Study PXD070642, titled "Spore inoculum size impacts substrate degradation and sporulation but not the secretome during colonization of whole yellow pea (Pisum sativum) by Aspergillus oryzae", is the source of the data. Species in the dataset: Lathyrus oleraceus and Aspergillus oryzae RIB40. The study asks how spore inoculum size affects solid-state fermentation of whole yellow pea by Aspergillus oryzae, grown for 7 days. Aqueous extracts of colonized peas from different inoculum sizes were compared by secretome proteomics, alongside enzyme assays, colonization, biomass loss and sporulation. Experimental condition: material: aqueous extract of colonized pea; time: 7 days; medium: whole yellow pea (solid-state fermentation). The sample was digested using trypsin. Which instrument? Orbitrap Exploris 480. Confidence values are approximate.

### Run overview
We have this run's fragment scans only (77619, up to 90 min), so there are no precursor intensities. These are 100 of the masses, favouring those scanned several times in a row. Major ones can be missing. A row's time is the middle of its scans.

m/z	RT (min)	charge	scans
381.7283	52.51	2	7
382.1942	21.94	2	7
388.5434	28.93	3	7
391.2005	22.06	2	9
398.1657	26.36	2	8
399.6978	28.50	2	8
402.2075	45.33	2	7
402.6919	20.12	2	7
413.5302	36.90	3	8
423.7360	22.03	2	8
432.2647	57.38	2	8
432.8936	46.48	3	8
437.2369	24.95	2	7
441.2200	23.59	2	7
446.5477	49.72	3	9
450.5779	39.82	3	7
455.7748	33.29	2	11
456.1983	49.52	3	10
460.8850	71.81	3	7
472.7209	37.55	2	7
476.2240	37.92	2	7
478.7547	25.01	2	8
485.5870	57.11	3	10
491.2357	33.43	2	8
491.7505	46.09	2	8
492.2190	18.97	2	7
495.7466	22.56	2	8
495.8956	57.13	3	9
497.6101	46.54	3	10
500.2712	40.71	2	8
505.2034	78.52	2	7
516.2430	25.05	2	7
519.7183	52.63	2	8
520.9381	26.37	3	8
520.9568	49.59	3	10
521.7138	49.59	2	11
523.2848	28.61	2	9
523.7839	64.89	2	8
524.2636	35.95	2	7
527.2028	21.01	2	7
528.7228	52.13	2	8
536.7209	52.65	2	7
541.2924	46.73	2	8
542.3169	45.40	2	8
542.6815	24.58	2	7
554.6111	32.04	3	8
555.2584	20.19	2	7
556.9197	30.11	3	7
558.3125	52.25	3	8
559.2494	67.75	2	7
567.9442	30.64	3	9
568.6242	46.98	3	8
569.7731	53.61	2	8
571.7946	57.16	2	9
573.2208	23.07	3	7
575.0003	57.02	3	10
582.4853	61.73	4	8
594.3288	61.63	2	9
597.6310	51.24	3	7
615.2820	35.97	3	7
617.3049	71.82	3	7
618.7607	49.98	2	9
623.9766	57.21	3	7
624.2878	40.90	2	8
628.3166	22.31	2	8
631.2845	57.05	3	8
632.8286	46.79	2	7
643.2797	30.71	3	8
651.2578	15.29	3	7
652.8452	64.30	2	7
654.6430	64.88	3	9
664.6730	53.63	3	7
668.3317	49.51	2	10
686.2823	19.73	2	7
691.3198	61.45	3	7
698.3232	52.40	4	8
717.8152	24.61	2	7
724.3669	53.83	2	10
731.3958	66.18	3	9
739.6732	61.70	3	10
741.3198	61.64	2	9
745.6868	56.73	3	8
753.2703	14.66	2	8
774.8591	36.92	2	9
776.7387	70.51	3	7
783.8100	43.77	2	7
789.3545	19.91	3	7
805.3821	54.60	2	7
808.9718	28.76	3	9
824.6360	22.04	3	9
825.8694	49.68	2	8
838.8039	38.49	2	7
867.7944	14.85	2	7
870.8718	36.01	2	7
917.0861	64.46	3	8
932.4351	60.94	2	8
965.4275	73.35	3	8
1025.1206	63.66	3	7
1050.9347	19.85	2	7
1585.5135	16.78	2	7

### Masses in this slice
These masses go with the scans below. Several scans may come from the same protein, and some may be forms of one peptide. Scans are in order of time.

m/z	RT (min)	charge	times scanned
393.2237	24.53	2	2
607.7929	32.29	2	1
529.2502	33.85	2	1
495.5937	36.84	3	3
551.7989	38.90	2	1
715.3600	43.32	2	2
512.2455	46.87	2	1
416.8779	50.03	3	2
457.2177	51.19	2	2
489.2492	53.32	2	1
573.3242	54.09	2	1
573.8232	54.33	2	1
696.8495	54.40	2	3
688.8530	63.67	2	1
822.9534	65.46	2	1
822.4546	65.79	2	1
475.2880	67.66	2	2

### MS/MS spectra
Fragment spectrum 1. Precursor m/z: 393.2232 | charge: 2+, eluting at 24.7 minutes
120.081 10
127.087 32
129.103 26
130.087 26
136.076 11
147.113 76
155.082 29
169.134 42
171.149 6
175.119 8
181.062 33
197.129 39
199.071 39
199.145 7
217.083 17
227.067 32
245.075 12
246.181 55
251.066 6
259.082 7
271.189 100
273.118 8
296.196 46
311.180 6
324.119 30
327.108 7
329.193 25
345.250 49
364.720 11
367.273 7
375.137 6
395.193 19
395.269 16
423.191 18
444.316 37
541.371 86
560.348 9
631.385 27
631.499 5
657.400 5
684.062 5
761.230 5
What each peak is: y5++ 271.189, y5 541.371, y1 147.113, y2 246.181, y3 345.250, int. PVV 296.196, int. PV-CO 169.134, int. PV 197.129, y4 444.316, b2-H2O 227.067, b3-H2O 324.119, y1-H2O 129.103, y1-NH3 130.087, b4-H2O 423.191, a2 217.083, b2 245.075, int. VV 199.145, int. VV-CO 171.149
Rank 1: EDPVVVK
Reliability: very high
Also possible: nothing close
Protein: Aminopeptidase (AO090023000645, Q2UGZ9)

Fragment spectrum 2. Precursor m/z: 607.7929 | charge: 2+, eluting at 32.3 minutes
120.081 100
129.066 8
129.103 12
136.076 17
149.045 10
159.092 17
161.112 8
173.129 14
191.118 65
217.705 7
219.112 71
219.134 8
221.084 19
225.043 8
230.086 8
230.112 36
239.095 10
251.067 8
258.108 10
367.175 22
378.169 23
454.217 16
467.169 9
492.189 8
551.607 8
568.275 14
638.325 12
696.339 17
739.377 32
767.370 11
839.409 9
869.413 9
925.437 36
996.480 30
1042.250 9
What each peak is: F immonium 120.081, b2 219.112, a2 191.118, y2 230.112, y9 925.437, y7 739.377, y10 996.480, y3 367.175, y9-H2O++ 454.217, y6 638.325, int. AGE 258.108, int. AG 129.066
Rank 1: FAAGETSAIHPN
Reliability: very high
Also possible: nothing close
Protein: Aminopeptidase (AO090023000645, Q2UGZ9)

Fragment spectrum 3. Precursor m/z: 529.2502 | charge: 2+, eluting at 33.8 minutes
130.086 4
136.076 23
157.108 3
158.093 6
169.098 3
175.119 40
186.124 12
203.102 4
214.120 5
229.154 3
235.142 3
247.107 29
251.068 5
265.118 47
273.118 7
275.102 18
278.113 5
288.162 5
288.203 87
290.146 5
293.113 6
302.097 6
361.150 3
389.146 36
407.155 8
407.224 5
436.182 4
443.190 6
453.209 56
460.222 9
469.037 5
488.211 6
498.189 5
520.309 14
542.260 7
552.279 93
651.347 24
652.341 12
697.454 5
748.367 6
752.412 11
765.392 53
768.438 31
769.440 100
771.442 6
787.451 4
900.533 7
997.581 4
What each peak is: y4 552.279, y3 453.209, y6 765.392, a2 265.118, y1 175.119, b3-H2O 389.146, y5 651.347, Y immonium 136.076, b2-H2O 275.102, int. NV-CO 186.124, b3 407.155, y2-NH3 273.118, b4-H2O 488.211, y1-NH3 158.093, b2 293.113, y6-NH3 748.367, int. YN 278.113, int. NV 214.120, y2 290.146, y3-NH3 436.182, y1-H2O 157.108
Rank 1: EYNVVYDR
Reliability: very high
Also possible: nothing close
Protein: Aminopeptidase (AO090023000645, Q2UGZ9)

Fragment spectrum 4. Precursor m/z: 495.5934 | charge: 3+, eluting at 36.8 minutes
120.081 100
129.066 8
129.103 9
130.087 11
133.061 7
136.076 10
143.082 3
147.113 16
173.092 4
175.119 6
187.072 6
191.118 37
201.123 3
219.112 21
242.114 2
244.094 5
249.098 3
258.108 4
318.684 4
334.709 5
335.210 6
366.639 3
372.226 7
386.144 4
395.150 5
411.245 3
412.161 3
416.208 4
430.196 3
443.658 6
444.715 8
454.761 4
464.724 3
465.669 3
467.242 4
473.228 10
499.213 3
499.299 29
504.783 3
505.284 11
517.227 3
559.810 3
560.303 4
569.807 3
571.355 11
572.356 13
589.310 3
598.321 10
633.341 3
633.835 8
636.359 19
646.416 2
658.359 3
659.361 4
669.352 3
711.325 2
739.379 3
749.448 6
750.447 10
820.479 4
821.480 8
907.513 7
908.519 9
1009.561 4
What each peak is: F immonium 120.081, a2 191.118, y4 499.299, b2 219.112, y5 636.359, y9++ M+1 505.284, y6 M+1 750.447, y8 M+1 908.519, int. AG 129.066, y7 M+1 821.480, y8 907.513, y6 749.448, y1 175.119, int. GE 187.072, y10-H2O++ 560.303, y7 820.479, y5++ 318.684, int. AGE 258.108, y12++ 633.341, y11-NH3++ 589.310, y9++ 504.783, int. AA 143.082
Rank 1: FAAGETSAIHPNIR isolated at M+1
Reliability: very high
Also possible: nothing close
Protein: Aminopeptidase (AO090023000645, Q2UGZ9)

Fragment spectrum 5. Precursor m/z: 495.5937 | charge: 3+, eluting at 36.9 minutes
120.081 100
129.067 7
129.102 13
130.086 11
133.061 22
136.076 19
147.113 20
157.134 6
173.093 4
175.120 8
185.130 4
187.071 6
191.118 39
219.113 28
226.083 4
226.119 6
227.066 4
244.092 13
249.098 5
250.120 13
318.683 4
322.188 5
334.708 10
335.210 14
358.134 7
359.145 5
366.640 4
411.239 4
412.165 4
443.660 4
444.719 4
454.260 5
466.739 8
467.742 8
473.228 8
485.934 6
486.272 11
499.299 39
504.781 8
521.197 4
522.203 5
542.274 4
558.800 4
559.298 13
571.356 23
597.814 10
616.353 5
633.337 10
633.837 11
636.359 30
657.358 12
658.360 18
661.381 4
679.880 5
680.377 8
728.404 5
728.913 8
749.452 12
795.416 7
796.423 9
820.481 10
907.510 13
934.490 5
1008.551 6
What each peak is: F immonium 120.081, a2 191.118, y4 499.299, y5 636.359, b2 219.113, y8 907.510, y6 749.452, y12++ M+1 633.837, y11++ 597.814, y12++ 633.337, y7 820.481, y1 175.120, y9++ 504.781, int. AG 129.067, y9 1008.551, int. AI-CO 157.134, int. GE 187.071, y8++ 454.260, int. AIH 322.188, int. AI 185.130, y5++ 318.683
Rank 1: FAAGETSAIHPNIR isolated at M+1
Reliability: very high
Also possible: nothing close
Protein: Aminopeptidase (AO090023000645, Q2UGZ9)

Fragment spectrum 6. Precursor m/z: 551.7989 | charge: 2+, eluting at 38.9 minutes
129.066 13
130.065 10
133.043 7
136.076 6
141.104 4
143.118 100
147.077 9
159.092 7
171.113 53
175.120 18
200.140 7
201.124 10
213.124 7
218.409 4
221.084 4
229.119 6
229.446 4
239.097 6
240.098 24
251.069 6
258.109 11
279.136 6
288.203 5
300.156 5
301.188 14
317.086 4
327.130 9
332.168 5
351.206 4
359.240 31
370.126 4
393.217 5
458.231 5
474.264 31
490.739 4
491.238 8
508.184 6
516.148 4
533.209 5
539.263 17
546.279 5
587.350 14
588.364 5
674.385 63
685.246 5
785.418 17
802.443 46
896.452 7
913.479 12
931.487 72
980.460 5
What each peak is: a2 143.118, y8 931.487, y6 674.385, b2 171.113, y7 802.443, y3 359.240, y4 474.264, int. EQ-H2O 240.098, y1 175.120, y7-NH3 785.418, y5 587.350, y8-H2O 913.479, int. EQ 258.109, int. SL 201.124, int. VE 229.119, y7-NH3++ 393.217, b3 300.156, y2 288.203
Rank 1: AVEQSLDAIR isolated at M+1
Reliability: very high
Also possible: nothing close
Protein: Aminopeptidase (AO090023000645, Q2UGZ9)

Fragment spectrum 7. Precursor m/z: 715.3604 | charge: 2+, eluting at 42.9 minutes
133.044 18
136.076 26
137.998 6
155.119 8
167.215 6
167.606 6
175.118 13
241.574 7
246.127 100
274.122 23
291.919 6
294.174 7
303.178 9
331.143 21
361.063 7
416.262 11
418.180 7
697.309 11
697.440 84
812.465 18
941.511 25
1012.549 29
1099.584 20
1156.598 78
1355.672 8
What each peak is: a2 246.127, y6 697.440, y11 1156.598, y9 1012.549, y8 941.511, b2 274.122, b3 331.143, y10 1099.584, y7 812.465, a1 133.044, y1 175.118, y3 416.262, y2 303.178, b4 418.180
Rank 1: C[+57.0215]LGSAEDPALIQR
Reliability: very high
Also possible: nothing close
Protein: Aminopeptidase (AO090023000645, Q2UGZ9)

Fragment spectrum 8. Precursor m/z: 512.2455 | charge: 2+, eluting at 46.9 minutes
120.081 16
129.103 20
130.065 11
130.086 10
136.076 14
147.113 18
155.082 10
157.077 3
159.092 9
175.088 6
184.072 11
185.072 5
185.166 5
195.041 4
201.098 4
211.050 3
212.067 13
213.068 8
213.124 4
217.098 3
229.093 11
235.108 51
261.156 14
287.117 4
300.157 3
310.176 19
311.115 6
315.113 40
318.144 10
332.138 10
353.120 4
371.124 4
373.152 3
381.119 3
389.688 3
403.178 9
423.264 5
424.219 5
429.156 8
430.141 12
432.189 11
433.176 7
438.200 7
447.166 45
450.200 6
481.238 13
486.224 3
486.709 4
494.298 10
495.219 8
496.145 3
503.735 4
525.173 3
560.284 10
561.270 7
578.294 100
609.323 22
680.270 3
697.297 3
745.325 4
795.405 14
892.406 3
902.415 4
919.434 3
What each peak is: y5 609.323, y1-H2O 129.103, y2 310.176, y1 147.113, y6 795.405, Y immonium 136.076, b2-NH3 212.067, b2 229.093, y1-NH3 130.086, y4 494.298, W immonium 159.092, y3 423.264, a2 201.098, p-NH3++ 503.735, b6-NH3 697.297, int. DAL 300.157, int. WDA 373.152
Rank 1: NNWDALYK
Reliability: very high
Also possible: nothing close
Protein: Aminopeptidase (AO090023000645, Q2UGZ9)

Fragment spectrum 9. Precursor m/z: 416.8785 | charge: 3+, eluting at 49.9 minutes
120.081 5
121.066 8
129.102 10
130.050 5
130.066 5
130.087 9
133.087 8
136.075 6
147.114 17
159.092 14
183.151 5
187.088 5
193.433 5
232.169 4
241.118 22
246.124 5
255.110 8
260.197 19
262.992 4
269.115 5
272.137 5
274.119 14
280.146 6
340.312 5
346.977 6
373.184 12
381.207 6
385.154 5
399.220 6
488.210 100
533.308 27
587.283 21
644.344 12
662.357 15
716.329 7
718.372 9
What each peak is: b4 488.210, y4 533.308, b5 587.283, y2 260.197, y1 147.114, y5 662.357, int. SW 274.119, W immonium 159.092, b3 373.184, y5-H2O 644.344, y1-H2O 129.102, y1-NH3 130.087, b2-NH3 255.110, b6 716.329, y6++ 381.207, int. SW-CO 246.124, b2 272.137
Rank 1: DRTDVESWLK
Reliability: very high
Also possible: nothing close
Protein: Aminopeptidase (AO090023000645, Q2UGZ9)

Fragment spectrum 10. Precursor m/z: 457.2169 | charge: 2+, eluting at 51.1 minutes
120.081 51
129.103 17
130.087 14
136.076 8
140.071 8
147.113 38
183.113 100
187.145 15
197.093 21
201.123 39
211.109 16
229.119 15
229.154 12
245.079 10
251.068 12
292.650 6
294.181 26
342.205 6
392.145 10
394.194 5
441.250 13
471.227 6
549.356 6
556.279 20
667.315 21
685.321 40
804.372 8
What each peak is: F immonium 120.081, y5 685.321, a2 201.123, y1 147.113, y2 294.181, y5-H2O 667.315, y4 556.279, y1-H2O 129.103, b2-H2O 211.109, b2 229.119, y1-NH3 130.087, y3 441.250, int. EDF 392.145, int. ED 245.079
Rank 1: EVEDFFK
Reliability: very high
Also possible: nothing close
Protein: Aminopeptidase (AO090023000645, Q2UGZ9)

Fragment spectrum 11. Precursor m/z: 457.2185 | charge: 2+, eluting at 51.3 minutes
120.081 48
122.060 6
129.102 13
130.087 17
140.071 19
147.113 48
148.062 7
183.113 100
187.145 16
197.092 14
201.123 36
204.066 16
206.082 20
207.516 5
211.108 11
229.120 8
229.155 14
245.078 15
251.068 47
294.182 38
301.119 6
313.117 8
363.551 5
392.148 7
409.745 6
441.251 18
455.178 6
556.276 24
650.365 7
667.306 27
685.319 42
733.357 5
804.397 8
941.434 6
The same precursor as scan 10 and at about the same time. Recurring here: scan 10's b2, y1, y2, y3, y4 and y5.
What each peak is: F immonium 120.081, y1 147.113, y5 685.319, y2 294.182, a2 201.123, y5-H2O 667.306, y4 556.276, y3 441.251, y1-NH3 130.087, int. ED 245.078, y1-H2O 129.102, b2-H2O 211.108, b2 229.120, int. EDF 392.148, b4-H2O 455.178
Rank 1: EVEDFFK
Reliability: very high
Also possible: nothing close
Protein: Aminopeptidase (AO090023000645, Q2UGZ9)

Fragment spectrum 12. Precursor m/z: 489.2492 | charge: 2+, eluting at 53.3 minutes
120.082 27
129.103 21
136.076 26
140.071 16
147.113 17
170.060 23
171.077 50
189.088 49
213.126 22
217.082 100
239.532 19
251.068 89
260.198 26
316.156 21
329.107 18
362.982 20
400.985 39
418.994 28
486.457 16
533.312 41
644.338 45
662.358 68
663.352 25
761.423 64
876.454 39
Relative to scan 9, this peptide measures about 271.13 Da lighter. Recurring here: that scan's y1, y2, y4 and y5. Shifted by that mass: scan 9's b4 to 217.082 (b2 here), b5 to 316.156 (b3 here).
What each peak is: b2 217.082, y5 662.358, y6 761.423, a2 189.088, y5-H2O 644.338, y4 533.312, y7 876.454, y2 260.198, y1-H2O 129.103, b3 316.156, y1 147.113
Rank 1: TDVESWLK
Reliability: very high
Also possible: nothing close
Protein: Aminopeptidase (AO090023000645, Q2UGZ9)

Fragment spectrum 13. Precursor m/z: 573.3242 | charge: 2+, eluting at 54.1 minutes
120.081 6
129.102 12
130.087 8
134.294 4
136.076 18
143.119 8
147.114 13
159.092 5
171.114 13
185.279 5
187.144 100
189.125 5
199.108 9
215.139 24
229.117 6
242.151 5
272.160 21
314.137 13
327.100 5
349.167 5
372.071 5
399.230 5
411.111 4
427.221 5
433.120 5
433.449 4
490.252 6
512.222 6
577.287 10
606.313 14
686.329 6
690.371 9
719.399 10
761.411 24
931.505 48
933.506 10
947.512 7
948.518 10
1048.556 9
What each peak is: a2 187.144, y9 931.505, y7 761.411, b2 215.139, b3 272.160, y1 147.114, int. LG 171.114, y1-H2O 129.102, y5 577.287, y6 690.371, y1-NH3 130.087, int. LG-CO 143.119, int. EV 229.117, y4 490.252, int. GLA 242.151
Rank 1: TLGLALSDEVK
Reliability: very high
Also possible: nothing close
Protein: Aminopeptidase (AO090023000645, Q2UGZ9)

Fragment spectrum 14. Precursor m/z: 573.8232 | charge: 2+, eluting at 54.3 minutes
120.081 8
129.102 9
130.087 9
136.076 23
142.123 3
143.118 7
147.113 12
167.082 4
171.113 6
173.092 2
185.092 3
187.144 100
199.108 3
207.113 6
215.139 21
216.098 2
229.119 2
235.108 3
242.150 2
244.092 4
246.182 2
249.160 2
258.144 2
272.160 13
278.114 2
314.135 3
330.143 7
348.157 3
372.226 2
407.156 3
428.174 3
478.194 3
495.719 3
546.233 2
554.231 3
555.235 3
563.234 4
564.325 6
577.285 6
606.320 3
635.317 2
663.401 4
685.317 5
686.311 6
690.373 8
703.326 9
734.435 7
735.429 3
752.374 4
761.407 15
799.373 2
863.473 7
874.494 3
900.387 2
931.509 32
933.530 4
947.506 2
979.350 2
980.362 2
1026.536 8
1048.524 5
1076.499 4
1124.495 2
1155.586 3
What each peak is: a2 187.144, y9 931.509, b2 215.139, y7 761.407, b3 272.160, y1 147.113, y1-H2O 129.102, y1-NH3 130.087, y6 690.373, int. LG-CO 143.118, y5 577.285, p-H2O++ 564.325, int. LG 171.113, y8 874.494, int. GLA 242.150, y2 246.182, int. EV 229.119
Rank 1: TLGLALSDEVK isolated at M+1
Reliability: very high
Also possible: nothing close
Protein: Aminopeptidase (AO090023000645, Q2UGZ9)

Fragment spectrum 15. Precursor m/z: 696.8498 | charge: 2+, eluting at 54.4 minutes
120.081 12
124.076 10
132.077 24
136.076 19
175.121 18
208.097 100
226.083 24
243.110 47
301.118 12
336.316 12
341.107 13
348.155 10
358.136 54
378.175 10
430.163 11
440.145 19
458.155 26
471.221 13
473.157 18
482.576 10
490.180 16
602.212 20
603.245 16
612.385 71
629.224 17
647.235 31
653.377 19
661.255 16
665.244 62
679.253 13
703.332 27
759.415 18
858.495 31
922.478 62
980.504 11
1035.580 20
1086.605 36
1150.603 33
What each peak is: y6 612.385, y8 922.478, b3 358.136, b2 243.110, y10-CH4SO 1086.605, y10 1150.603, b2-NH3 226.083, y9 1035.580, Y immonium 136.076, y7 759.415, y1 175.121, b4 471.221, b3-NH3 341.107
Rank 1: NQDIYM[+15.9949]PLGGLR
Reliability: very high
Also possible: nothing close
Protein: Aminopeptidase (AO090023000645, Q2UGZ9)

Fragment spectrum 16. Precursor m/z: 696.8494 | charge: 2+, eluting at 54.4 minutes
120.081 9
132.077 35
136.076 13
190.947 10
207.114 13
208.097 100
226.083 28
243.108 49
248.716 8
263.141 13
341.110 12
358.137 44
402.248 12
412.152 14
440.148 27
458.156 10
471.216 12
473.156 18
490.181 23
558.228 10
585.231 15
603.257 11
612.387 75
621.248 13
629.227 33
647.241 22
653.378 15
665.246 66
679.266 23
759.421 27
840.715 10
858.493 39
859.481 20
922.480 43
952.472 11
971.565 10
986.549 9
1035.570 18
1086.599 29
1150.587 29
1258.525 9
The same precursor as scan 15 and at about the same time. The peaks in common include scan 15's b2, b3, b4, y6, y7, y8, y9 and y10.
What each peak is: y6 612.387, b2 243.108, b3 358.137, y8 922.480, y10-CH4SO 1086.599, y10 1150.587, b2-NH3 226.083, y7 759.421, y9 1035.570, Y immonium 136.076, y4 402.248, b3-NH3 341.110, b4 471.216, y9-CH4SO 971.565
Rank 1: NQDIYM[+15.9949]PLGGLR
Reliability: very high
Also possible: nothing close
Protein: Aminopeptidase (AO090023000645, Q2UGZ9)

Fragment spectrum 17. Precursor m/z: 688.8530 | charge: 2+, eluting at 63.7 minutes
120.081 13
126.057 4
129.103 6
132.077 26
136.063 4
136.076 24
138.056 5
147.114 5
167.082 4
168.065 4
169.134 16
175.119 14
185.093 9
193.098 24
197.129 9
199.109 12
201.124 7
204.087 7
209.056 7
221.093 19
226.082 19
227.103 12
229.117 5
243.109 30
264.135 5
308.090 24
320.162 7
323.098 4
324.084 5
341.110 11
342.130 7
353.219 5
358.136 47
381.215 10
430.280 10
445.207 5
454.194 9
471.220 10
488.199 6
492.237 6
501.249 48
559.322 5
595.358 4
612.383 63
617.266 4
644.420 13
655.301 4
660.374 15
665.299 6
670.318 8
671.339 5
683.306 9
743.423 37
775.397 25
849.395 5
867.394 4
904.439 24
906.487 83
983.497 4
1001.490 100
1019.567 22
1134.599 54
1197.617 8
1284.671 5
Relative to scan 16, this peptide measures about 15.99 Da lighter. The peaks in common include that scan's b2, b3, b4 and y6. Moved by the same mass: scan 16's y7 to 743.423, y8 to 906.487, y9 to 1019.567, y10 to 1134.599.
What each peak is: y8 906.487, y6 612.383, y10 1134.599, b3 358.136, y7 743.423, b2 243.109, Y immonium 136.076, y9 1019.567, b2-NH3 226.082, y1 175.119, b3-NH3 341.110, b4 471.220, b4-NH3 454.194, int. DI-CO 201.124, int. DI 229.117, y6-NH3 595.358
Rank 1: NQDIYMPLGGLR
Reliability: very high
Also possible: nothing close
Protein: Aminopeptidase (AO090023000645, Q2UGZ9)

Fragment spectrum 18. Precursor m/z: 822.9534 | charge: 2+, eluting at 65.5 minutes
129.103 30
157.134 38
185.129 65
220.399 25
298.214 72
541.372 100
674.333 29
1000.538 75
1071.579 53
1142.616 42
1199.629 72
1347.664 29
What each peak is: y5 541.372, y10 1000.538, b3 298.214, y13 1199.629, b2 185.129, y11 1071.579, y12 1142.616, a2 157.134, y1-H2O 129.103
Rank 1: ALLFGAAGSAEDPVVVK isolated at M+1
Reliability: high
Also possible: nothing close
Protein: Aminopeptidase (AO090023000645, Q2UGZ9)

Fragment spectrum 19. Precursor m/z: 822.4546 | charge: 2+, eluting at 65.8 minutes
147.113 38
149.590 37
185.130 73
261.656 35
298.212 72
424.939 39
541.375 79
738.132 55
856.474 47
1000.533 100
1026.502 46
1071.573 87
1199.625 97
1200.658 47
What each peak is: y10 1000.533, y13 1199.625, y11 1071.573, y5 541.375, b2 185.130, b3 298.212, y8 856.474, y1 147.113
Rank 1: ALLFGAAGSAEDPVVVK
Reliability: very high
Also possible: nothing close
Protein: Aminopeptidase (AO090023000645, Q2UGZ9)

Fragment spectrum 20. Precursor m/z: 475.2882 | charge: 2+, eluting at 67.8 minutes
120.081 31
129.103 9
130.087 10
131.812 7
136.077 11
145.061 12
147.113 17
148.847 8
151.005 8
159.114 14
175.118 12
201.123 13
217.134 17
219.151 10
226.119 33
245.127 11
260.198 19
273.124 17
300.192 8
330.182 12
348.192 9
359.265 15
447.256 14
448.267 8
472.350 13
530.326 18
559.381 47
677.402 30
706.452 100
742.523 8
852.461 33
What each peak is: y6 706.452, y5 559.381, b3-H2O 226.119, F immonium 120.081, y2 260.198, y1 147.113, y3 359.265, int. SI 201.123, y4 472.350, b2 145.061, int. FSI-H2O 330.182, y1-NH3 130.087, int. FSI 348.192, y1-H2O 129.103, int. SIV 300.192
Rank 1: GSVFSIVLK
Reliability: very high
Also possible: nothing close
Protein: Aminopeptidase (AO090023000645, Q2UGZ9)

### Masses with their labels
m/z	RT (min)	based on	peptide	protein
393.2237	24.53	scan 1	EDPVVVK	Aminopeptidase (Q2UGZ9)
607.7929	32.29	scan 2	FAAGETSAIHPN	Aminopeptidase (Q2UGZ9)
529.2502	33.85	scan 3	EYNVVYDR	Aminopeptidase (Q2UGZ9)
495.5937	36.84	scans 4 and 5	FAAGETSAIHPNIR isolated at M+1	Aminopeptidase (Q2UGZ9)
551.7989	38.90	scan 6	AVEQSLDAIR isolated at M+1	Aminopeptidase (Q2UGZ9)
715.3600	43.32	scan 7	C[+57.0215]LGSAEDPALIQR	Aminopeptidase (Q2UGZ9)
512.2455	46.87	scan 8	NNWDALYK	Aminopeptidase (Q2UGZ9)
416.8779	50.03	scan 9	DRTDVESWLK	Aminopeptidase (Q2UGZ9)
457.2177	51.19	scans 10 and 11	EVEDFFK	Aminopeptidase (Q2UGZ9)
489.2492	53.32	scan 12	TDVESWLK	Aminopeptidase (Q2UGZ9)
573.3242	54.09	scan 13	TLGLALSDEVK	Aminopeptidase (Q2UGZ9)
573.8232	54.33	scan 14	TLGLALSDEVK isolated at M+1	Aminopeptidase (Q2UGZ9)
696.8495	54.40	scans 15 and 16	NQDIYM[+15.9949]PLGGLR	Aminopeptidase (Q2UGZ9)
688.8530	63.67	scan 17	NQDIYMPLGGLR	Aminopeptidase (Q2UGZ9)
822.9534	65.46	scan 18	ALLFGAAGSAEDPVVVK isolated at M+1	Aminopeptidase (Q2UGZ9)
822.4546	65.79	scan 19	ALLFGAAGSAEDPVVVK	Aminopeptidase (Q2UGZ9)
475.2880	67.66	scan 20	GSVFSIVLK	Aminopeptidase (Q2UGZ9)

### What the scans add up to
- Scans 1, 2, 3, 4, 5, 6, 7, 8, 9, 10, 11, 12, 13, 14, 15, 16, 17, 18, 19 and 20: 14 peptides of Aminopeptidase (AO090023000645, Q2UGZ9). These scans cover residues 668-684, 693-715, 721-728, 744-779, 794-801, 829-835, 845-854 and 863-872 of its 882 residues.